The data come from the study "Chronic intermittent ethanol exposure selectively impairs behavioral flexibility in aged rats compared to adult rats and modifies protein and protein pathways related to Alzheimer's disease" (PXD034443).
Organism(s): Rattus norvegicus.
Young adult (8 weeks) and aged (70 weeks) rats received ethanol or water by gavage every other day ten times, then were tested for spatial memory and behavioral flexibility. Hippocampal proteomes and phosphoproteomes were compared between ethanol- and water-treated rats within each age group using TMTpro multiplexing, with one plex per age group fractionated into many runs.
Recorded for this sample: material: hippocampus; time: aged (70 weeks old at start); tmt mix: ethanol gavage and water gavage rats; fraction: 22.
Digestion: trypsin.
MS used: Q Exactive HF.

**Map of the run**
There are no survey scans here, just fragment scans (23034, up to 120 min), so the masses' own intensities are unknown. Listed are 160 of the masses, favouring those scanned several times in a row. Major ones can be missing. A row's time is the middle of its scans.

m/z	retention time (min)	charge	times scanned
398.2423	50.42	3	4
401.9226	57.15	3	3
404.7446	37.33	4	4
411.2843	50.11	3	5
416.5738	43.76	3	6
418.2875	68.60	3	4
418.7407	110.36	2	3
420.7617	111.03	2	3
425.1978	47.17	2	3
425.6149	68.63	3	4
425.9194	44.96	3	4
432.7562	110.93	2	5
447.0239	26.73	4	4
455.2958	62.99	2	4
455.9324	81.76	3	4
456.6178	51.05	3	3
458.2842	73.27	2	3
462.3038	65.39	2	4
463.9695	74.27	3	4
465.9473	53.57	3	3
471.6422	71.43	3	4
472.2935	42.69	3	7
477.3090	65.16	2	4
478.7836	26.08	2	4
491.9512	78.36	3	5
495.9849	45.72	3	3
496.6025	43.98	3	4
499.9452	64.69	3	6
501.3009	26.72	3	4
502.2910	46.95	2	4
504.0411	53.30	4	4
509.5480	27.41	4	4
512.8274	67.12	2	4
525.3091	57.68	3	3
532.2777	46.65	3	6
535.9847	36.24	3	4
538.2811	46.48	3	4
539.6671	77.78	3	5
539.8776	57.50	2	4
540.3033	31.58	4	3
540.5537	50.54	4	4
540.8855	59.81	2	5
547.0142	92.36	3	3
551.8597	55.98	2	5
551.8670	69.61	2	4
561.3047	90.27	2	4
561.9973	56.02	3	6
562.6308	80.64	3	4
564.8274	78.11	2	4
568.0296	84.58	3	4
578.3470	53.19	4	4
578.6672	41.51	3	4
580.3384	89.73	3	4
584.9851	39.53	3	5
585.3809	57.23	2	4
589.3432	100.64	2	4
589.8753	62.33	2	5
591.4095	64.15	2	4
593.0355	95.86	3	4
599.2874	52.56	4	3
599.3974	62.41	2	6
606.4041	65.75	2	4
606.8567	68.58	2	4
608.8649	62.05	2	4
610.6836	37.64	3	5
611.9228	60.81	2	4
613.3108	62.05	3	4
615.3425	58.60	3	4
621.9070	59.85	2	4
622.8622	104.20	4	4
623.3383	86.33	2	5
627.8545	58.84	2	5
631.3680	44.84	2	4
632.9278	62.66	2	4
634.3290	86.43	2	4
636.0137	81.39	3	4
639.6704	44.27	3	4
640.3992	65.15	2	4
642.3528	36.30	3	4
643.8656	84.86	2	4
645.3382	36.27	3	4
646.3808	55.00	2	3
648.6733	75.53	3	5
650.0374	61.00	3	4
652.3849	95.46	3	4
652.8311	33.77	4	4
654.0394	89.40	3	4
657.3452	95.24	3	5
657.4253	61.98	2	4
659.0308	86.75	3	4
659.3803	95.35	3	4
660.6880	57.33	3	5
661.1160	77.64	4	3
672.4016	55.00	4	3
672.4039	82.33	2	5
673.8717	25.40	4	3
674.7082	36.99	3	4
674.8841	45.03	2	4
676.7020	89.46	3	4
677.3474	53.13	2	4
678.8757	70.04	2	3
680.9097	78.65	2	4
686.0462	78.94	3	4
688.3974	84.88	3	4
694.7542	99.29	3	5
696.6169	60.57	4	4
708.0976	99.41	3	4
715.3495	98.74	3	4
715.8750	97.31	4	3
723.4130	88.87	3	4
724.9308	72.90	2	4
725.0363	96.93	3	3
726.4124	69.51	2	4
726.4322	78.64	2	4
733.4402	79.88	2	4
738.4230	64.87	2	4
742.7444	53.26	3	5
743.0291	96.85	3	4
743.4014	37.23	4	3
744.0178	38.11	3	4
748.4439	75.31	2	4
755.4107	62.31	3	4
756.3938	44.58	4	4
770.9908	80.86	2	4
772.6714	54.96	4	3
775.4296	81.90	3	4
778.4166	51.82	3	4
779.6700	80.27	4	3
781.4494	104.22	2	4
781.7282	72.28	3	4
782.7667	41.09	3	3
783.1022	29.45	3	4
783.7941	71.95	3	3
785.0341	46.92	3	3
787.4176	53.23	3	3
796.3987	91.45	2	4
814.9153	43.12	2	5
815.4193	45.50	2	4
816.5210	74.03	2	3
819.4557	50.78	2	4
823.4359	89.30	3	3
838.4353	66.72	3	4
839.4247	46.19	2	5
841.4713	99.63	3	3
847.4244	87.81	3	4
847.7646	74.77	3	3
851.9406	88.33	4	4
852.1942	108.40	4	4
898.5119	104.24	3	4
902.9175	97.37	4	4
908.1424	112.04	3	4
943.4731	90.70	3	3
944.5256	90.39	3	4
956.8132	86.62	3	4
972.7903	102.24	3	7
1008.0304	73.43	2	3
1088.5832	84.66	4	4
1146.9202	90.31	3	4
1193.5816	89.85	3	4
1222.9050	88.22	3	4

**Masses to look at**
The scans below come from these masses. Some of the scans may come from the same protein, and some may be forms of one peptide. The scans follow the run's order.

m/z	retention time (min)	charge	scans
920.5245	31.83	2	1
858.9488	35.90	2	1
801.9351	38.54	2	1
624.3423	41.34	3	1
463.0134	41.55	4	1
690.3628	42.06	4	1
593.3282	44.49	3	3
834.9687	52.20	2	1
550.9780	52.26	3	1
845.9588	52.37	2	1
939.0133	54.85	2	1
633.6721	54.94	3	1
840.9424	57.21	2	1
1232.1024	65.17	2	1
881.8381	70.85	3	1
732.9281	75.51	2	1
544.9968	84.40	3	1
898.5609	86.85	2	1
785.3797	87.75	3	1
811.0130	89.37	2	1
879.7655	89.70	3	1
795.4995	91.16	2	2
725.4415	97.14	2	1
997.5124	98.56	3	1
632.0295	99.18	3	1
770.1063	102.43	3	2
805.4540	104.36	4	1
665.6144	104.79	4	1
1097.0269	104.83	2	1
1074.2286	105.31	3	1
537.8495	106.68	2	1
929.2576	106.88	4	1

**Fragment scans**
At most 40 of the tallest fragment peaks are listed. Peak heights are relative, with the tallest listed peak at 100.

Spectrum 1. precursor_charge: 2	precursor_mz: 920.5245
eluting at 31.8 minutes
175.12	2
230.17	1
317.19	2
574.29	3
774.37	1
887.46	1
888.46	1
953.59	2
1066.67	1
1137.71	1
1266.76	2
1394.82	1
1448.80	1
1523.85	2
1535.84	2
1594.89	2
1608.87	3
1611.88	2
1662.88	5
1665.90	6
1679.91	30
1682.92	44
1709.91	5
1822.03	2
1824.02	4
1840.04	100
Ions assigned: 175.12 y1 | 317.19 y3 | 574.29 y5 | 774.37 y7 | 887.46 y8 | 888.46 y8+i | 953.59 b3 | 1066.67 b4 | 1137.71 b5 | 1266.76 b6 | 1394.82 b7 | 1448.80 y10 | 1523.85 b8 | 1594.89 b9 | 1840.04 precursor
First choice: [+304.2071]-SK[+304.2071]ELAEQEAAR (highly likely, 90%)
Protein: Plectin (Plec, P30427)

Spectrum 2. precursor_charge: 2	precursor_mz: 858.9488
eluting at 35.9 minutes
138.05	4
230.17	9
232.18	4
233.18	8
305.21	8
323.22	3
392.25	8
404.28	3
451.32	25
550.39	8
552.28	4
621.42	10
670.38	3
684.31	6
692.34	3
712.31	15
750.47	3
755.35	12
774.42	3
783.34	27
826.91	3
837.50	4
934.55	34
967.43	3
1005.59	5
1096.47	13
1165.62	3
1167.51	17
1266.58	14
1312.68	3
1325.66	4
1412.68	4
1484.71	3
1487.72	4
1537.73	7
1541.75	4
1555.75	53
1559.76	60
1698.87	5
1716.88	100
Ions assigned: 305.21 tag ion | 392.25 b1 | 451.32 y1 | 550.39 y2 | 552.28 b2 | 621.42 y3 | 684.31 a3 | 712.31 b3 | 750.47 y4 | 755.35 a4 | 783.34 b4 | 837.50 y5 | 934.55 y6 | 967.43 b6 | 1005.59 y7 | 1096.47 b7 | 1165.62 y8 | 1167.51 b8 | 1266.58 b9 | 1325.66 y9 | 1716.88 precursor
First choice: [+304.2071]-SC[+57.0215]C[+57.0215]APSEAVK[+304.2071] (almost certain, 99%)
Protein: Nischarin (Nisch, Q4G017)

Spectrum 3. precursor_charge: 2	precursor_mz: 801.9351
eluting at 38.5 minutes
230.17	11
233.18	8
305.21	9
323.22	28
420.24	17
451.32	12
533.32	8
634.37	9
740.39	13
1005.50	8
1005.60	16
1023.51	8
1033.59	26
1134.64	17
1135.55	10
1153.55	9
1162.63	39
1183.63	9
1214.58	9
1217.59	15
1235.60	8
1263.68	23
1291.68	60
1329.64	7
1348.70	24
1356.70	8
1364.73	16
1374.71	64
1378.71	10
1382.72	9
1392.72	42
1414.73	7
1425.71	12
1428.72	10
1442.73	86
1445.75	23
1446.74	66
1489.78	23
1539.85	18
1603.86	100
Ions assigned: 305.21 tag ion | 420.24 b1 | 451.32 y1 | 533.32 b2 | 634.37 b3 | 740.39 y3 | 1005.50 b6-H2O | 1023.51 b6 | 1183.63 y7
First choice: [+304.2071]-DLTTQC[+57.0215]EK[+304.2071] (highly likely, 90%)
Protein: NADH dehydrogenase [ubiquinone] 1 alpha subcomplex subunit 13 (Yjefn3, A0ABK0LD16)

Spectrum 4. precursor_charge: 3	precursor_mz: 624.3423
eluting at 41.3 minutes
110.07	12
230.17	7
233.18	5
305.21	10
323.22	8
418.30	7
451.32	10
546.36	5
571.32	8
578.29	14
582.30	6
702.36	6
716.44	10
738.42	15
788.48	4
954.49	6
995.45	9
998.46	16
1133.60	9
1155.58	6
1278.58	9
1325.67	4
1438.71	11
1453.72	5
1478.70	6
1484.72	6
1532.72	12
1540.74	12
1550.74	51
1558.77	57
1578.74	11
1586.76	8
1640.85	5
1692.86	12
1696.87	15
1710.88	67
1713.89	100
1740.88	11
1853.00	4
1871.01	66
Ions assigned: 110.07 imm. H | 305.21 tag ion | 418.30 b1 | 451.32 y1 | 546.36 b2 | 716.44 y3 | 788.48 b4 | 954.49 y5 | 1155.58 b7 | 1325.67 y8 | 1453.72 y9 | 1871.01 precursor
First choice: [+304.2071]-LQLEETDHQK[+304.2071] + a sodium ion in place of a proton (+21.982 Da) (site open) (about even, 40%)
Protein: Plectin (Plec, P30427), if the peptide is right

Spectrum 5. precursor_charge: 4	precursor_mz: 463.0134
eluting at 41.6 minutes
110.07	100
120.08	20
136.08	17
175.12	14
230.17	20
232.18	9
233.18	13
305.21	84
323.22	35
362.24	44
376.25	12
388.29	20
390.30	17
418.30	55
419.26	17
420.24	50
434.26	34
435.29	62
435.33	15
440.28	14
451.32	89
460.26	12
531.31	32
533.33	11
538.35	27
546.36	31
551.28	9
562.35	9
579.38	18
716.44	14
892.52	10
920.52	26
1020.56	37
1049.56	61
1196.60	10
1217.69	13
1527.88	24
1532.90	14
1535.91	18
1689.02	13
Ions assigned: 110.07 imm. H | 305.21 tag ion | 390.30 a1 | 418.30 b1 | 451.32 y1 | 546.36 b2 | 562.35 y2-NH3 | 579.38 y2 | 716.44 y3
First choice: [+304.2071]-LQLEETDHQK[+304.2071] (almost certain, 99%)
Protein: Plectin (Plec, P30427)

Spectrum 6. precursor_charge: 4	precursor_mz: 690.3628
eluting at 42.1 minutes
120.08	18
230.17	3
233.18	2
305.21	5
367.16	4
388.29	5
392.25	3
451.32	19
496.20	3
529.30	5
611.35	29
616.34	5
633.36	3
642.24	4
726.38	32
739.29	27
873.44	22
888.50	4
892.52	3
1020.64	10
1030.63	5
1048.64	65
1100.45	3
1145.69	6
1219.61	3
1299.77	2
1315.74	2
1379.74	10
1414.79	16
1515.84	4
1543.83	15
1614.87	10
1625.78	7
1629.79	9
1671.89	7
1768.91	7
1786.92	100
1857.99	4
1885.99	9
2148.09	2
Ions assigned: 120.08 imm. F | 305.21 tag ion | 367.16 int. PPGD | 392.25 b1 | 451.32 y1 | 496.20 int. PPGDE | 529.30 b2 | 611.35 y2 | 616.34 b3 | 726.38 y3 | 873.44 y4 | 1020.64 a4 | 1030.63 b4-H2O | 1048.64 b4 | 1145.69 b5 | 1299.77 b7 | 1414.79 b8 | 1515.84 a9 | 1543.83 b9 | 1614.87 b10 | 1671.89 b11 | 1768.91 b12-H2O | 1786.92 b12 | 1857.99 a13 | 1885.99 b13 | 2148.09 b15
First choice: [+304.2071]-SHSK[+304.2071]PPGDEAGDVFDC[+57.0215]K[+304.2071] (almost certain, 99%)
Protein: Phosphatidylinositol-3,4,5-trisphosphate-dependent Rac exchange factor 2 (Prex2, A0ABK0L6V7)

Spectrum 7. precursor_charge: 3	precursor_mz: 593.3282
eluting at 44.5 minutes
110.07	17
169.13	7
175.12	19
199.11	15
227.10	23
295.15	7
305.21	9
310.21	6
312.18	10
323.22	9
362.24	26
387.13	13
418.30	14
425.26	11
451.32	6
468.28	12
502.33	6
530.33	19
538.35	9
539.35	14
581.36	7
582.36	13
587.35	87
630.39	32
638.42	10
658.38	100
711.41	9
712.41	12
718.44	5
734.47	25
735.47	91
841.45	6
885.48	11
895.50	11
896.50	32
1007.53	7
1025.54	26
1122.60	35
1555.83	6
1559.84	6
Ions assigned: 110.07 imm. H | 175.12 y1 | 199.11 int. PE-CO | 227.10 int. PE | 295.15 y2-NH3 | 305.21 tag ion | 310.21 int. PVL | 312.18 y2 | 362.24 b1 | 387.13 int. PEC[+57.0215] | 425.26 y3 | 502.33 a3 | 530.33 b3 | 538.35 y4 | 587.35 b4 | 630.39 a5 | 658.38 b5 | 734.47 y6
First choice: [+304.2071]-GPAGAPEC[+57.0215]PVLIHR (almost certain, 99%)
Protein: Threonine--tRNA ligase, mitochondrial (Tars2, Q68FW7)

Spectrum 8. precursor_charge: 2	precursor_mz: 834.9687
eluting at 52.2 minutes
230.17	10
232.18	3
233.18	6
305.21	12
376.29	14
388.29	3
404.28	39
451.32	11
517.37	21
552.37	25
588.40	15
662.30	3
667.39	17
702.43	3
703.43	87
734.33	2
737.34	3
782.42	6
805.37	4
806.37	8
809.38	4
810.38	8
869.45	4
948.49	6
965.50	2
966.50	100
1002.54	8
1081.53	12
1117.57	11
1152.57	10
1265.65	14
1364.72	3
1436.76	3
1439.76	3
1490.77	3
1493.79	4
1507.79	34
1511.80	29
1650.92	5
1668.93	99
Ions assigned: 305.21 tag ion | 376.29 a1 | 404.28 b1 | 451.32 y1 | 517.37 b2 | 552.37 y2 | 588.40 b3 | 667.39 y3 | 703.43 b4 | 782.42 y4 | 869.45 y5 | 948.49 y6-H2O | 966.50 y6 | 1002.54 b7 | 1081.53 y7 | 1117.57 b8 | 1152.57 y8 | 1265.65 y9 | 1668.93 precursor
First choice: [+304.2071]-VLADPSDDTK[+304.2071] (almost certain, 99%)
Protein: Plectin (Plec, P30427)

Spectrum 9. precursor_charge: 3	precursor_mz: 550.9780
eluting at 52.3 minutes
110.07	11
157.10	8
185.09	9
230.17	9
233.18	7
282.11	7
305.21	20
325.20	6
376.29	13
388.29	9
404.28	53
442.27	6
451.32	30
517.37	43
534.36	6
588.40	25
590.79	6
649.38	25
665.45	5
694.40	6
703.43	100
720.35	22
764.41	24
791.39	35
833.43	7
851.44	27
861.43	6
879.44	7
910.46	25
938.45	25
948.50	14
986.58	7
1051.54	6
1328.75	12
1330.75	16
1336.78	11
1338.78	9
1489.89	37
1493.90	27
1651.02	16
Relative to scan 8, the neutral mass is about 18.01 Da lighter. Recurring here: scan 8's b1, b2, b3, b4 and y1. Moved by the same mass: that scan's y2 to 534.36, y3 to 649.38, y4 to 764.41, y5 to 851.44, y6 to 948.50.
Ions assigned: 157.10 int. PS-CO | 185.09 int. PS | 305.21 tag ion | 325.20 y3²⁺ | 376.29 a1 | 404.28 b1 | 451.32 y1 | 517.37 b2 | 534.36 y2 | 588.40 b3 | 649.38 y3 | 703.43 b4 | 764.41 y4 | 833.43 y5-H2O | 851.44 y5 | 948.50 y6
First choice: [+304.2071]-VLADPSDDT[-18.0106]K[+304.2071] (more likely than not, 80%); alternatively [+304.2071]-VLADPSDD[-18.0106]TK[+304.2071] (less likely, 10%)
Protein: Plectin (Plec, P30427)

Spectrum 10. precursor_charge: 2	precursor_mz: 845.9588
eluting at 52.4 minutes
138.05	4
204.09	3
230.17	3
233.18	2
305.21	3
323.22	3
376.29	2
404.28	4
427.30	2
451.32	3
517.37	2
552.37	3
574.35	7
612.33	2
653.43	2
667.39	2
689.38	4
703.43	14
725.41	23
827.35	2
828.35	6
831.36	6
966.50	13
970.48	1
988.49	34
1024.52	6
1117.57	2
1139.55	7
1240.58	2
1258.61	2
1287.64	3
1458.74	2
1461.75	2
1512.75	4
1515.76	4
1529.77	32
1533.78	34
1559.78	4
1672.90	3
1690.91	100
Relative to scan 8, the neutral mass is about 21.98 Da heavier. Recurring here: scan 8's b1, b2, b4, y1, y2 and y3. Moved by the same mass: that scan's b7 to 1024.52, b8 to 1139.55, y6 to 988.49, y9 to 1287.64.
Ions assigned: 305.21 tag ion | 376.29 a1 | 404.28 b1 | 451.32 y1 | 517.37 b2 | 552.37 y2 | 667.39 y3 | 703.43 b4 | 970.48 y6-H2O | 988.49 y6 | 1024.52 b7 | 1139.55 b8 | 1287.64 y9 | 1690.91 precursor
First choice: [+304.2071]-VLADPSDDTK[+304.2071] and a sodium ion in place of a proton (+21.982 Da), position not fixed by the fragments (highly likely, 90%)
Protein: Plectin (Plec, P30427)

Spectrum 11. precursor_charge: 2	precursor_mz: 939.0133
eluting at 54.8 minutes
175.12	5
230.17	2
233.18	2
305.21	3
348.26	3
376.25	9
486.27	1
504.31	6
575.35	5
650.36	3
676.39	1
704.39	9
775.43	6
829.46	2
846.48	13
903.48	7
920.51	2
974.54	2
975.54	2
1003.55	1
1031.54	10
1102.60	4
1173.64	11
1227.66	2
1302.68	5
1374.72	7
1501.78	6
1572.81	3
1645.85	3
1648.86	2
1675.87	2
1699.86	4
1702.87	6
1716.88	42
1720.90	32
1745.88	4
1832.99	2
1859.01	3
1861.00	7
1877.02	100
Ions assigned: 175.12 y1 | 305.21 tag ion | 348.26 a1 | 376.25 b1 | 486.27 y4-NH3 | 504.31 b2 | 575.35 b3 | 650.36 y5 | 676.39 a4 | 704.39 b4 | 775.43 b5 | 829.46 y7-NH3 | 846.48 y7 | 903.48 b6 | 974.54 y8 | 1003.55 a7 | 1031.54 b7 | 1102.60 y9 | 1173.64 y10 | 1227.66 b9 | 1302.68 y11 | 1374.72 b10 | 1501.78 y13 | 1877.02 precursor
First choice: [+304.2071]-AQAEAQQPVFNTLR (almost certain, 99%)
Protein: Plectin (Plec, P30427)

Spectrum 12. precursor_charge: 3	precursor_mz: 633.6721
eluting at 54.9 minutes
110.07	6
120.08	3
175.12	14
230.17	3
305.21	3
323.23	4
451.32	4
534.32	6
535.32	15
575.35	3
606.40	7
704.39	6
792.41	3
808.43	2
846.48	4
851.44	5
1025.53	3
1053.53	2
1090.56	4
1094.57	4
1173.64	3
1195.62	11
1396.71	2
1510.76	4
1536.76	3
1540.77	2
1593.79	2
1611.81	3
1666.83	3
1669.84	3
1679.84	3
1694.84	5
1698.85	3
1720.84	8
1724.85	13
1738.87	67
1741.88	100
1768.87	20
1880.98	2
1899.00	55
Ions assigned: 120.08 imm. F | 175.12 y1 | 305.21 tag ion | 575.35 b3 | 846.48 y7 | 1025.53 a7 | 1053.53 b7 | 1173.64 y10 | 1396.71 b10 | 1510.76 b11 | 1593.79 b12-H2O | 1611.81 b12 | 1899.00 precursor
First choice: [+304.2071]-AQAEAQQPVFNTLR with a sodium ion in place of a proton (+21.982 Da); the site is not settled (about even, 40%)
Protein: Plectin (Plec, P30427), if the peptide is right

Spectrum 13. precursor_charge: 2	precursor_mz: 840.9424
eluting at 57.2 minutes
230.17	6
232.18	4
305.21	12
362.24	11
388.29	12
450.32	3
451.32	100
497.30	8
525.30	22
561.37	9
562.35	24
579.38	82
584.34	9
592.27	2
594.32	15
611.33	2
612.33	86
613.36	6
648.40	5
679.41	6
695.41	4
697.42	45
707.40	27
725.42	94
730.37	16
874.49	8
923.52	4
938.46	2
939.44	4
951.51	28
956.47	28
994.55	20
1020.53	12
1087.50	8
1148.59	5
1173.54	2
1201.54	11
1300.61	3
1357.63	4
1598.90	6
Ions assigned: 305.21 tag ion | 362.24 b1 | 451.32 y1 | 497.30 a2 | 525.30 b2 | 561.37 y2-H2O | 562.35 y2-NH3 | 579.38 y2 | 584.34 a3 | 594.32 b3-H2O | 612.33 b3 | 697.42 a4 | 707.40 b4-H2O | 725.42 b4 | 730.37 y3 | 923.52 a6 | 938.46 y5-H2O | 939.44 y5-NH3 | 951.51 b6 | 956.47 y5
First choice: [+304.2071]-GYSIPEC[+47.9847]QK[+304.2071] (highly likely, 90%)
Protein: Citrate synthase, mitochondrial (Cs, Q8VHF5)

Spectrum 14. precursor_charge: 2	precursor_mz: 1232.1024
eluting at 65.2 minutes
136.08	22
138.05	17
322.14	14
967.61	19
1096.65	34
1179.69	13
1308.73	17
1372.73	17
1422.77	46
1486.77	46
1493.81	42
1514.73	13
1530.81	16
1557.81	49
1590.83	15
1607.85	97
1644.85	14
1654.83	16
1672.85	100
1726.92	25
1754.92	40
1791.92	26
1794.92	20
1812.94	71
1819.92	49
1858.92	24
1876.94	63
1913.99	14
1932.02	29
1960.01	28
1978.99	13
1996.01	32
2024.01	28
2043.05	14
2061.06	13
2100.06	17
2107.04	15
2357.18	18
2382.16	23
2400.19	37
Ions assigned: 136.08 imm. Y | 322.14 y3-H2O | 967.61 b3 | 1096.65 b4 | 1179.69 b5-CH4SO | 1308.73 b6-CH4SO | 1372.73 b6 | 1422.77 b7-CH4SO | 1486.77 b7 | 1493.81 b8-CH4SO | 1557.81 b8 | 1607.85 b9-CH4SO | 1654.83 b9-NH3 | 1754.92 b10-CH4SO | 1858.92 b11-NH3 | 2107.04 b13-NH3
First choice: [+304.2071]-TK[+304.2071]EEM[+15.9949]ENANFGFTGYT (highly likely, 90%)
Protein: a variant or close relative of NADH dehydrogenase [ubiquinone] 1 alpha subcomplex subunit 13 (Yjefn3, A0ABK0LD16)

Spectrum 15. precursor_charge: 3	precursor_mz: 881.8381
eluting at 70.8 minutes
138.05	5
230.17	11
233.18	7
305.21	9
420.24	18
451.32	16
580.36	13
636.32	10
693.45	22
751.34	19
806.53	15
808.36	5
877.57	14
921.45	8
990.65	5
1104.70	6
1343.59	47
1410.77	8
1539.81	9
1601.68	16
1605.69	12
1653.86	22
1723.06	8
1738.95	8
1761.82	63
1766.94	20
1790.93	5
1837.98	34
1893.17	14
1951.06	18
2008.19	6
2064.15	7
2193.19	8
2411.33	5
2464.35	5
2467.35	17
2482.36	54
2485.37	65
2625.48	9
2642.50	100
Ions assigned: 305.21 tag ion | 451.32 y1 | 580.36 y2 | 636.32 b3 | 693.45 y3 | 751.34 b4 | 806.53 y4 | 808.36 b5 | 877.57 y5 | 921.45 b6 | 990.65 y6 | 1104.70 y7 | 1410.77 b8 | 1539.81 b9 | 1653.86 b10 | 1723.06 y10 | 1738.95 a11 | 1766.94 b11 | 1837.98 b12 | 1893.17 y12 | 1951.06 b13 | 2008.19 y13 | 2064.15 b14 | 2193.19 b15
First choice: [+304.2071]-SEDDGIGK[+304.2071]ENLAILEK[+304.2071] (almost certain, 99%)
Protein: E2 ubiquitin-conjugating enzyme (Ube2q1, F7FI50)

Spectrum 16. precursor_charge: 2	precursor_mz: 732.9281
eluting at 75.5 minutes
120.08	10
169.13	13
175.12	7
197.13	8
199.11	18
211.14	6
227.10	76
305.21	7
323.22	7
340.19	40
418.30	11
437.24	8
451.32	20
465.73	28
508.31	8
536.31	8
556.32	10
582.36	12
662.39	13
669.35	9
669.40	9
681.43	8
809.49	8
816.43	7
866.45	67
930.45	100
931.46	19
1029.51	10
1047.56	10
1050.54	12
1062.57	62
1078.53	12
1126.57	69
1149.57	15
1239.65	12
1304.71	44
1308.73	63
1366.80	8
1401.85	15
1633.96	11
Ions assigned: 175.12 y1 | 305.21 tag ion | 418.30 b1 | 1047.56 y9
First choice: [+304.2071]-LLTNSSALWR (about even, 60%)
Protein: Threonine--tRNA ligase, mitochondrial (Tars2, Q68FW7), if the peptide is right

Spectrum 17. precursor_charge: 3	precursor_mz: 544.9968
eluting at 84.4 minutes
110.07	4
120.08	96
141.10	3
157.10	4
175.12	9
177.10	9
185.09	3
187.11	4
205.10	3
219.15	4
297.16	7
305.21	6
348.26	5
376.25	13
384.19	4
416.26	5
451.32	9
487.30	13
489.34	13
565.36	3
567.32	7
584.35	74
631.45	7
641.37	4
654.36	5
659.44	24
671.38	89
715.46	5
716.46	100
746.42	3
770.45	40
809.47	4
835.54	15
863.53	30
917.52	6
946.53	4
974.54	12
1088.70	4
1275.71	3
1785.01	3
Ions assigned: 120.08 imm. F | 157.10 int. SP-CO | 175.12 y1 | 177.10 int. GF-CO | 185.09 int. SP | 187.11 int. VS | 205.10 int. GF | 297.16 int. PAQ | 305.21 tag ion | 348.26 a1 | 376.25 b1 | 384.19 int. SPAQ | 416.26 y3 | 487.30 y4 | 489.34 b2 | 567.32 y5-NH3 | 584.35 y5 | 631.45 a4 | 654.36 y6-NH3 | 659.44 b4 | 671.38 y6 | 716.46 b5 | 770.45 y7 | 835.54 a6 | 863.53 b6 | 917.52 y8 | 974.54 y9
First choice: [+304.2071]-ALGLGFVSPAQLR (almost certain, 99%)
Protein: ATP synthase mitochondrial F1 complex assembly factor 1 (Predicted), isoform CRA_a (Atpaf1, A6JZ48)

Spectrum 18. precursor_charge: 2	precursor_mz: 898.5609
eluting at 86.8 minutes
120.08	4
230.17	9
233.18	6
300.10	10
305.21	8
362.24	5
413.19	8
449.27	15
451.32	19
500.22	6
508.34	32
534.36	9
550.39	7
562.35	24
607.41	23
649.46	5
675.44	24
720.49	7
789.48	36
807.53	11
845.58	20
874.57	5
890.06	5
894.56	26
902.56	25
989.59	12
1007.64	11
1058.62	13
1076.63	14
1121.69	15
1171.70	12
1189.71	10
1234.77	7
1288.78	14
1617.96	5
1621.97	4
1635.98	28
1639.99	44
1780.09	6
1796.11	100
Ions assigned: 305.21 tag ion | 362.24 b1 | 449.27 b2 | 451.32 y1 | 508.34 y2 | 534.36 a3 | 562.35 b3 | 607.41 y3 | 675.44 b4 | 720.49 y4 | 789.48 b5 | 807.53 y5 | 874.57 a6 | 894.56 y6 | 902.56 b6 | 989.59 b7 | 1007.64 y7 | 1058.62 b8-H2O | 1076.63 b8 | 1121.69 y8 | 1171.70 b9-H2O | 1189.71 b9 | 1234.77 y9 | 1288.78 b10 | 1796.11 precursor
First choice: [+304.2071]-GSIINISSIVGK[+304.2071] (almost certain, 99%)
Protein: (3R)-3-hydroxyacyl-CoA dehydrogenase (Hsd17b8, Q6MGB5)

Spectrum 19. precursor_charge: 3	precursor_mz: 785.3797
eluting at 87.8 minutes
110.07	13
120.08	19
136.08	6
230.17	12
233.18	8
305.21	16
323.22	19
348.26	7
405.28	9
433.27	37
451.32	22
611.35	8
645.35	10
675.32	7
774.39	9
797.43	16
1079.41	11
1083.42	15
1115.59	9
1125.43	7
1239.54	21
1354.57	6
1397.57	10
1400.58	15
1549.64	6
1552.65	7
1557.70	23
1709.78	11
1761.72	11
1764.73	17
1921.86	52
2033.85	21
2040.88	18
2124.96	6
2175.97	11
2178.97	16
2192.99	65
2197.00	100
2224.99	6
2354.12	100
Ions assigned: 305.21 tag ion | 405.28 a1 | 433.27 b1 | 451.32 y1 | 611.35 y2 | 645.35 b3 | 774.39 b4 | 797.43 y3 | 1115.59 b7 | 1239.54 y7 | 1354.57 y8 | 1557.70 b11 | 1709.78 y11 | 1921.86 y13 | 2354.12 precursor
First choice: [+304.2071]-QPDELLDSMSDWC[+57.0215]K[+304.2071] plus a sodium ion in place of a proton (+21.982 Da), site not determined (highly likely, 90%)
Protein: Oligoribonuclease, mitochondrial (Rexo2, Q5U1X1)

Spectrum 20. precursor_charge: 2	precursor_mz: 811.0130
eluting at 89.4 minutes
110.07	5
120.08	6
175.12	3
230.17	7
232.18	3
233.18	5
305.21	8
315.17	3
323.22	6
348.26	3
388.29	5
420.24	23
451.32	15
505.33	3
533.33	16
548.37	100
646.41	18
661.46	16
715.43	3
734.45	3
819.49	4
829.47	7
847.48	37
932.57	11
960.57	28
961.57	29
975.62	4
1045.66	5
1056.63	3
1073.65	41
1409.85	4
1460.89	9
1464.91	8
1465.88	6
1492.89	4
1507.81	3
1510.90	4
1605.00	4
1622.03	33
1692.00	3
Ions assigned: 305.21 tag ion | 315.17 int. LSN | 420.24 b1 | 451.32 y1 | 505.33 a2 | 533.33 b2 | 548.37 y2 | 646.41 b3 | 661.46 y3 | 715.43 b4-H2O | 819.49 a5 | 829.47 b5-H2O | 847.48 b5 | 932.57 a6 | 960.57 b6 | 961.57 b6+i | 975.62 y6 | 1045.66 a7 | 1056.63 b7-NH3 | 1073.65 b7
First choice: [+304.2071]-DILSNLIPK[+304.2071] (almost certain, 99%)
Protein: Citrate synthase, mitochondrial (Cs, Q8VHF5)

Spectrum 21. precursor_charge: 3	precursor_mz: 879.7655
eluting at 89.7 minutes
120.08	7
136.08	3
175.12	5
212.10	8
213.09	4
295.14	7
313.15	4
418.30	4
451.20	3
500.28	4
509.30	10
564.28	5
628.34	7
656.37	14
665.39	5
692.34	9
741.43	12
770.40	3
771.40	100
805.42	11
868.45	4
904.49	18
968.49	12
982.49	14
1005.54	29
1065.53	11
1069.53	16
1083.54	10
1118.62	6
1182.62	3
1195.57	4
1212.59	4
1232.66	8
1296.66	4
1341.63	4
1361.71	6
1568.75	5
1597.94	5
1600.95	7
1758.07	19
Ions assigned: 120.08 imm. F | 136.08 imm. Y | 175.12 y1 | 212.10 int. PN | 213.09 int. DP | 295.14 int. PNT-H2O | 313.15 int. PNT | 451.20 y3 | 500.28 y4-CH4SO | 509.30 b2 | 564.28 y4 | 628.34 y5-CH4SO | 656.37 b3 | 692.34 y5 | 741.43 y6-CH4SO | 771.40 b4 | 805.42 y6 | 868.45 b5 | 904.49 y7-CH4SO | 968.49 y7 | 982.49 b6 | 1005.54 y8-CH4SO | 1065.53 b7-H2O | 1069.53 y8 | 1083.54 b7 | 1118.62 y9-CH4SO | 1182.62 y9 | 1195.57 b8-NH3 | 1212.59 b8 | 1232.66 y10-CH4SO | 1296.66 y10 | 1341.63 b9 | 1361.71 y11-CH4SO | 1568.75 b11
First choice: [+304.2071]-GFFDPNTEENLTYLQLM[+15.9949]ER (almost certain, 99%)
Protein: Plectin (Plec, P30427)

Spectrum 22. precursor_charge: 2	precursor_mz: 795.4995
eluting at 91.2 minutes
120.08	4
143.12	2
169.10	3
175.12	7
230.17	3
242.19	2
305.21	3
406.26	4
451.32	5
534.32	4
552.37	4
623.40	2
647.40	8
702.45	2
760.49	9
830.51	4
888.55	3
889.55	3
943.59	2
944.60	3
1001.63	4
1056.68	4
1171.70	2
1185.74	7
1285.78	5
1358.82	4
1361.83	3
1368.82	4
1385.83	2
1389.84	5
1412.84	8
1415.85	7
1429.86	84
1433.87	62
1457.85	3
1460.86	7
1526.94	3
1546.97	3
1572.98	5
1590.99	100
Ions assigned: 175.12 y1 | 305.21 tag ion | 406.26 b1 | 534.32 b2 | 647.40 b3 | 702.45 y6 | 760.49 b4 | 830.51 y7 | 888.55 b5 | 889.55 b5+i | 943.59 y8 | 1001.63 b6 | 1056.68 y9 | 1171.70 b8-H2O
First choice: [+304.2071]-TQLIQLSTLLR (highly likely, 90%)
Protein: TBC1 domain family, member 15 (Tbc1d15, F7EZ89)

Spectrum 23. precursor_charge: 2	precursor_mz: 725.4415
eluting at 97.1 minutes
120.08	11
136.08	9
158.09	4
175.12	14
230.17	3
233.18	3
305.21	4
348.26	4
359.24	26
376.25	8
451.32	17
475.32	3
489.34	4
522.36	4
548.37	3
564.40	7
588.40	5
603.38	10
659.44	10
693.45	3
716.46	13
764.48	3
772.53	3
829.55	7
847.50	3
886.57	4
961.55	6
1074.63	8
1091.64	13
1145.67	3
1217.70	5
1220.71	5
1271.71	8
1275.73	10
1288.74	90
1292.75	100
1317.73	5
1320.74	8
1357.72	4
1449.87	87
Ions assigned: 120.08 imm. F | 158.09 y1-NH3 | 175.12 y1 | 305.21 tag ion | 348.26 a1 | 359.24 y3 | 376.25 b1 | 489.34 b2 | 603.38 b3 | 716.46 b4 | 829.55 b5 | 847.50 y7 | 961.55 y8 | 1074.63 y9 | 1091.64 b7 | 1449.87 precursor
First choice: [+304.2071]-AINLLFDIAR (almost certain, 99%)
Protein: Zyg-11 related, cell cycle regulator (Zer1, A0ABK0LLN4)

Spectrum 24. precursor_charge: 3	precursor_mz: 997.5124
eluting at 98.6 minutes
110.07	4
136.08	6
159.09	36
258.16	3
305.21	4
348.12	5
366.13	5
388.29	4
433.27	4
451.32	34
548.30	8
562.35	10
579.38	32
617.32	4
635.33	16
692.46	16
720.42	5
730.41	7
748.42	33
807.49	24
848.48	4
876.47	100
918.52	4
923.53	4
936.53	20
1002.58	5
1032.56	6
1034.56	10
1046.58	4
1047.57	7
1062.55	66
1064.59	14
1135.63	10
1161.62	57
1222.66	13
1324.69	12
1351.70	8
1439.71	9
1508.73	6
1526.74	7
Ions assigned: 136.08 imm. Y | 159.09 imm. W | 305.21 tag ion | 348.12 int. YDS-H2O | 366.13 int. YDS | 433.27 b1 | 451.32 y1 | 548.30 b2 | 562.35 y2-NH3 | 579.38 y2 | 617.32 b3-H2O | 635.33 b3 | 692.46 y3 | 720.42 a4 | 730.41 b4-H2O | 748.42 b4 | 807.49 y4 | 848.48 a5 | 876.47 b5 | 918.52 y5-H2O | 936.53 y5 | 1034.56 a6 | 1046.58 y6-H2O | 1047.57 y6-NH3 | 1062.55 b6 | 1064.59 y6 | 1135.63 y7 | 1161.62 b7 | 1222.66 y8 | 1324.69 b8 | 1351.70 y9 | 1439.71 b9 | 1508.73 b10-H2O | 1526.74 b10
First choice: [+304.2071]-QDSIQWVYDSLESAQEDIQK[+304.2071] (almost certain, 99%)
Protein: Phosphatidylinositol-3,4,5-trisphosphate-dependent Rac exchange factor 2 (Prex2, A0ABK0L6V7)

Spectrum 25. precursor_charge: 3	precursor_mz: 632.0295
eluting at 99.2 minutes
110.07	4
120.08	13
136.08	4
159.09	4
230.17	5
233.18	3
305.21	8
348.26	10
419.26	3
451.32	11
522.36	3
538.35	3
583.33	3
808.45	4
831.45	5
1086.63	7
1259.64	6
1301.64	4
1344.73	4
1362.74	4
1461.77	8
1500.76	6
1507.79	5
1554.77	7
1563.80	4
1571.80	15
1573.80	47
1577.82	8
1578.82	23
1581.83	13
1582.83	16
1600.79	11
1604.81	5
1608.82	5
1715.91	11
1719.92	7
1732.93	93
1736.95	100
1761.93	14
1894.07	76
Ions assigned: none made
First choice: unassigned

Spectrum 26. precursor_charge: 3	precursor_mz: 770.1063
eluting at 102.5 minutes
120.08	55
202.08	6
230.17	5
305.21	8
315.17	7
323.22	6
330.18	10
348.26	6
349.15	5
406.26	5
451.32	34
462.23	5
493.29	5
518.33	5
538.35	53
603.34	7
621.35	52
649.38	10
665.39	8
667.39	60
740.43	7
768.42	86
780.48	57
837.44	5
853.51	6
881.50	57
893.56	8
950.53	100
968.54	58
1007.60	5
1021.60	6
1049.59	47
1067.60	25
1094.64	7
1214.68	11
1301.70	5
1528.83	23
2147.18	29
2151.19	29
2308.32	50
Ions assigned: 120.08 imm. F | 202.08 int. SN | 305.21 tag ion | 315.17 int. SNL | 349.15 int. FSN | 406.26 b1 | 451.32 y1 | 462.23 int. FSNL | 493.29 b2 | 538.35 y2 | 603.34 b3-H2O | 621.35 b3 | 649.38 y3-H2O | 667.39 y3 | 740.43 a4 | 768.42 b4 | 780.48 y4 | 853.51 a5 | 881.50 b5 | 893.56 y5 | 950.53 b6-H2O | 968.54 b6 | 1007.60 y6 | 1049.59 b7-H2O | 1067.60 b7 | 1094.64 y7 | 1214.68 b8 | 1301.70 b9 | 1528.83 b11
First choice: [+304.2071]-TSQFISVFSNLLESK[+304.2071] (almost certain, 99%)
Protein: Zyg-11 related, cell cycle regulator (Zer1, A0ABK0LLN4)

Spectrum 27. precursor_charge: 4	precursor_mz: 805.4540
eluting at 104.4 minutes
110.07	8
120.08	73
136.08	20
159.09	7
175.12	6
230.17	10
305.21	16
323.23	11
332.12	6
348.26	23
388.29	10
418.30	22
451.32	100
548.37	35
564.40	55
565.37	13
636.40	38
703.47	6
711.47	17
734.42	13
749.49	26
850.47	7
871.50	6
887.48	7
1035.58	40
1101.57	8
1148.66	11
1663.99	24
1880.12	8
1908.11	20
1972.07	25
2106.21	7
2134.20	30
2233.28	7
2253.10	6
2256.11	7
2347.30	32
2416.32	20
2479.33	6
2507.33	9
Ions assigned: 120.08 imm. F | 305.21 tag ion | 418.30 b1 | 451.32 y1 | 564.40 y2 | 565.37 b2 | 636.40 b3 | 711.47 y3 | 749.49 b4 | 871.50 y4 | 1035.58 b7 | 1148.66 b8 | 1663.99 b12 | 1880.12 a14 | 1908.11 b14 | 1972.07 y13 | 2106.21 a16 | 2134.20 b16 | 2233.28 b17
First choice: [+304.2071]-IFAINGDLVFLRPFPEVDC[+57.0215]FLK[+304.2071] (almost certain, 99%)
Protein: Phosphatidylinositol-3,4,5-trisphosphate-dependent Rac exchange factor 2 (Prex2, A0ABK0L6V7)

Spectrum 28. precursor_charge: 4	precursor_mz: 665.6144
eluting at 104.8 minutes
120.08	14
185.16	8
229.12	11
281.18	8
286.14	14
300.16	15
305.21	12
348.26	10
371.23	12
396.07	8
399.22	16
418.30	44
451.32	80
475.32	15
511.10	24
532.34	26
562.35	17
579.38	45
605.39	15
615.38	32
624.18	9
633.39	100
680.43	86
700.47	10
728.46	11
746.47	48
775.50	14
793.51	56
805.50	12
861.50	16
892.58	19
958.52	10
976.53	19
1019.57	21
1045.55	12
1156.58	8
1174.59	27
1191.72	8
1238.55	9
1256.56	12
Ions assigned: 229.12 int. ID | 286.14 int. VEG | 300.16 int. EGL | 305.21 tag ion | 396.07 int. DC[+47.9847]E | 399.22 int. LVEG | 418.30 b1 | 451.32 y1 | 475.32 b2 | 511.10 int. DDC[+47.9847]E | 532.34 b3 | 562.35 y2-NH3 | 579.38 y2 | 605.39 a4 | 615.38 b4-H2O | 633.39 b4 | 680.43 y3 | 728.46 b5-H2O | 746.47 b5 | 775.50 y4-H2O | 793.51 y4 | 861.50 b6 | 892.58 y5 | 958.52 b7-H2O | 976.53 b7 | 1191.72 y8 | 1238.55 b9-H2O | 1256.56 b9
First choice: [+304.2071]-LGGTIDDC[+47.9847]ELVEGLVLTQK[+304.2071] (highly likely, 90%)
Protein: T-complex protein 1 subunit delta (Cct4, Q7TPB1)

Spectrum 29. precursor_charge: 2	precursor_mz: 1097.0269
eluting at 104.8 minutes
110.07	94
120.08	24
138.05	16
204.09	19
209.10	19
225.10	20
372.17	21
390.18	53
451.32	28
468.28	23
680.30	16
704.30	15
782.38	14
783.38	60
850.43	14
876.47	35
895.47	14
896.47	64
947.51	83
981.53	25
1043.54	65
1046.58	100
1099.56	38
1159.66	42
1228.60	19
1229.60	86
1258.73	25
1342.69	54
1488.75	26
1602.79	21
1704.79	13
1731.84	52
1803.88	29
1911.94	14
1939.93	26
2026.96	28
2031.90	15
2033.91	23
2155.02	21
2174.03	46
Ions assigned: 110.07 imm. H | 120.08 imm. F | 209.10 int. AH | 225.10 int. HS | 372.17 y3-H2O | 390.18 y3 | 468.28 b1 | 704.30 y6 | 783.38 b4 | 896.47 b5 | 1043.54 b6 | 1229.60 b8 | 1342.69 b9 | 1803.88 b13
First choice: [+304.2071]-YAEDIFGELFNEAHSF (almost certain, 99%)
Protein: Actin-binding protein WASF1 (Wasf1, Q5BJU7)

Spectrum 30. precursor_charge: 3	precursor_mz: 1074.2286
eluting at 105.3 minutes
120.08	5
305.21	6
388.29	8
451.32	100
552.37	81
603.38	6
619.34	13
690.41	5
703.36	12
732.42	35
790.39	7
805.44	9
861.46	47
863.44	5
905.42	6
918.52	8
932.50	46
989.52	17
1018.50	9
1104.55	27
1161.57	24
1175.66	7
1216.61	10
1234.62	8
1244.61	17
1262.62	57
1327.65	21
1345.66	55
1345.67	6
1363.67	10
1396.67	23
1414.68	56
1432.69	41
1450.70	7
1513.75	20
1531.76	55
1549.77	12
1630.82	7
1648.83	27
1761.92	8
Ions assigned: 305.21 tag ion | 451.32 y1 | 552.37 y2 | 619.34 b3 | 703.36 y3 | 732.42 b4 | 790.39 y4 | 861.46 b5 | 905.42 y5 | 932.50 b6 | 989.52 b7 | 1018.50 y6 | 1104.55 b8 | 1161.57 b9 | 1234.62 a10 | 1244.61 b10-H2O | 1262.62 b10 | 1345.66 b11-H2O | 1363.67 b11 | 1432.69 b12-H2O | 1450.70 b12 | 1531.76 b13-H2O | 1549.77 b13 | 1630.82 b14-H2O | 1648.83 b14 | 1761.92 b15
First choice: [+304.2071]-AQDIEAGDGTTSVVIIAGSLLDSC[+47.9847]TK[+304.2071] (highly likely, 90%)
Protein: T-complex protein 1 subunit delta (Cct4, Q7TPB1)

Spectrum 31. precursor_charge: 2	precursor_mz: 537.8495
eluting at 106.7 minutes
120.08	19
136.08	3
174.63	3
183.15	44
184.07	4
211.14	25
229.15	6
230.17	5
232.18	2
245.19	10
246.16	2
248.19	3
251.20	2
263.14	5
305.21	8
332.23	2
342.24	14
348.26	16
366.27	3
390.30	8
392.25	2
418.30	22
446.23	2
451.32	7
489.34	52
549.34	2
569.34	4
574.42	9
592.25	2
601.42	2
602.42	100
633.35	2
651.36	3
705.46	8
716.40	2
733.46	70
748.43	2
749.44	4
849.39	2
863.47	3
Ions assigned: 183.15 int. PL-CO | 211.14 int. PL | 245.19 y2 | 305.21 tag ion | 342.24 y3 | 390.30 a1 | 418.30 b1 | 489.34 b2 | 574.42 a3 | 602.42 b3 | 705.46 a4 | 733.46 b4
First choice: [+304.2071]-IALMPLL (highly likely, 90%)
Protein: NADH dehydrogenase [ubiquinone] 1 alpha subcomplex subunit 13 (Yjefn3, A0ABK0LD16)

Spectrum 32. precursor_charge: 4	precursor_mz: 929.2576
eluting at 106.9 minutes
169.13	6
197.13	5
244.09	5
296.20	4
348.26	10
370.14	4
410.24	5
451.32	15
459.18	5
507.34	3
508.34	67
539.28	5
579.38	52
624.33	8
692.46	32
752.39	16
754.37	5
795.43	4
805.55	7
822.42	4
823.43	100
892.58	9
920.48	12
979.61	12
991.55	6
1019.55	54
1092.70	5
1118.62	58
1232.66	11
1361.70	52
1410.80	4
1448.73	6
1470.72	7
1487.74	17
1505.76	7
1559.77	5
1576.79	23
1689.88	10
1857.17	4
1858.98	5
Ions assigned: 169.13 int. PV-CO | 197.13 int. PV | 244.09 int. DQ | 296.20 int. PVV | 410.24 int. PVVN | 451.32 y1 | 508.34 y2 | 539.28 int. PVVNE | 579.38 y3 | 624.33 b3 | 692.46 y4 | 752.39 b4 | 795.43 a5 | 805.55 y5 | 823.43 b5 | 892.58 y6 | 920.48 b6 | 979.61 y7 | 991.55 a7 | 1019.55 b7 | 1092.70 y8 | 1118.62 b8 | 1232.66 b9 | 1361.70 b10 | 1410.80 y11 | 1448.73 b11 | 1487.74 b12-H2O | 1505.76 b12 | 1559.77 b13-NH3 | 1576.79 b13 | 1689.88 b14
First choice: [+304.2071]-GFDQAPVVNESGAILGMVTLGNM[+15.9949]LSSLLAGK[+304.2071] (highly likely, 85%); alternatively [+304.2071]-GFDQAPVVNESGAILGM[+15.9949]VTLGNMLSSLLAGK[+304.2071] (less likely, 15%)
Protein: Cystathionine beta-synthase (Cbs, P32232)

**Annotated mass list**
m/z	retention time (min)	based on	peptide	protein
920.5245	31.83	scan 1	[+304.2071]-SK[+304.2071]ELAEQEAAR	Plec
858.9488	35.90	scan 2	[+304.2071]-SC[+57.0215]C[+57.0215]APSEAVK[+304.2071]	Nisch
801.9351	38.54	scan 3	[+304.2071]-DLTTQC[+57.0215]EK[+304.2071]	Yjefn3
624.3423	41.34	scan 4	[+304.2071]-LQLEETDHQK[+304.2071] + a sodium ion in place of a proton (+21.982 Da) (site open) (only a guess)	Plec, if the peptide is right
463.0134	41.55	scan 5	[+304.2071]-LQLEETDHQK[+304.2071]	Plec
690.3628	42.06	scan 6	[+304.2071]-SHSK[+304.2071]PPGDEAGDVFDC[+57.0215]K[+304.2071]	Prex2
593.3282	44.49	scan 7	[+304.2071]-GPAGAPEC[+57.0215]PVLIHR	Tars2
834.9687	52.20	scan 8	[+304.2071]-VLADPSDDTK[+304.2071]	Plec
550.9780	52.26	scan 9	[+304.2071]-VLADPSDDT[-18.0106]K[+304.2071] (site uncertain)	Plec
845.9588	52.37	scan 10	[+304.2071]-VLADPSDDTK[+304.2071] and a sodium ion in place of a proton (+21.982 Da), position not fixed by the fragments	Plec
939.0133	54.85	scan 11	[+304.2071]-AQAEAQQPVFNTLR	Plec
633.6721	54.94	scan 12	[+304.2071]-AQAEAQQPVFNTLR and a sodium ion in place of a proton (+21.982 Da), position not fixed by the fragments (only a guess)	Plec, if the peptide is right
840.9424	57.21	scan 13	[+304.2071]-GYSIPEC[+47.9847]QK[+304.2071]	Cs
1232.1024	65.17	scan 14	[+304.2071]-TK[+304.2071]EEM[+15.9949]ENANFGFTGYT	a variant or close relative of Yjefn3
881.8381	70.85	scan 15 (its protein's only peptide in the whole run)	[+304.2071]-SEDDGIGK[+304.2071]ENLAILEK[+304.2071]	Ube2q1 (rests on one peptide)
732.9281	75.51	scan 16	[+304.2071]-LLTNSSALWR (uncertain)	Tars2, if the peptide is right
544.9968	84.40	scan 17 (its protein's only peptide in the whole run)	[+304.2071]-ALGLGFVSPAQLR	Atpaf1 (rests on one peptide)
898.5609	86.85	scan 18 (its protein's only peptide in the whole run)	[+304.2071]-GSIINISSIVGK[+304.2071]	Hsd17b8 (rests on one peptide)
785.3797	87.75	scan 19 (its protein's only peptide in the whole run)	[+304.2071]-QPDELLDSMSDWC[+57.0215]K[+304.2071] + a sodium ion in place of a proton (+21.982 Da) (site open)	Rexo2 (rests on one peptide)
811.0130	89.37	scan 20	[+304.2071]-DILSNLIPK[+304.2071]	Cs
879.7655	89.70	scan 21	[+304.2071]-GFFDPNTEENLTYLQLM[+15.9949]ER	Plec
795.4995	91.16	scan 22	[+304.2071]-TQLIQLSTLLR	Tbc1d15
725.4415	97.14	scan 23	[+304.2071]-AINLLFDIAR	Zer1
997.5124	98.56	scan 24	[+304.2071]-QDSIQWVYDSLESAQEDIQK[+304.2071]	Prex2
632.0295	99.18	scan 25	unassigned	-
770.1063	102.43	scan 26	[+304.2071]-TSQFISVFSNLLESK[+304.2071]	Zer1
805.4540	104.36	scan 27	[+304.2071]-IFAINGDLVFLRPFPEVDC[+57.0215]FLK[+304.2071]	Prex2
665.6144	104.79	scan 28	[+304.2071]-LGGTIDDC[+47.9847]ELVEGLVLTQK[+304.2071]	Cct4
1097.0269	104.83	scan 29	[+304.2071]-YAEDIFGELFNEAHSF	Wasf1
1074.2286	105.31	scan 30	[+304.2071]-AQDIEAGDGTTSVVIIAGSLLDSC[+47.9847]TK[+304.2071]	Cct4
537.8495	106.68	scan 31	[+304.2071]-IALMPLL	Yjefn3
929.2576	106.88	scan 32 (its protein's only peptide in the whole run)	[+304.2071]-GFDQAPVVNESGAILGMVTLGNM[+15.9949]LSSLLAGK[+304.2071] (site uncertain)	Cbs (rests on one peptide)

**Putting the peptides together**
- Scans 1, 5, 8, 9, 10, 11 and 21: 5 peptides of Plectin (Plec, P30427). These scans cover residues 1277-1290, 2101-2111, 2333-2342, 2982-2991 and 4229-4247 of its 4687 residues. Scans 4 and 12 may belong here too.
- Scans 3, 14 and 31: 3 peptides of NADH dehydrogenase [ubiquinone] 1 alpha subcomplex subunit 13 (Yjefn3, A0ABK0LD16) or of its close relatives.
- Scans 6, 24 and 27: 3 peptides of Phosphatidylinositol-3,4,5-trisphosphate-dependent Rac exchange factor 2 (Prex2, A0ABK0L6V7). These scans cover residues 628-649 and 743-779 of its 1598 residues.
- Scans 13 and 20: 2 peptides of Citrate synthase, mitochondrial (Cs, Q8VHF5). These scans cover residues 35-43 and 95-103 of its 466 residues.
- Scans 23 and 26: 2 peptides of Zyg-11 related, cell cycle regulator (Zer1, A0ABK0LLN4). These scans cover residues 481-490 and 717-731 of its 873 residues.
- Scans 28 and 30: 2 peptides of T-complex protein 1 subunit delta (Cct4, Q7TPB1). These scans cover residues 97-122 and 214-232 of its 539 residues.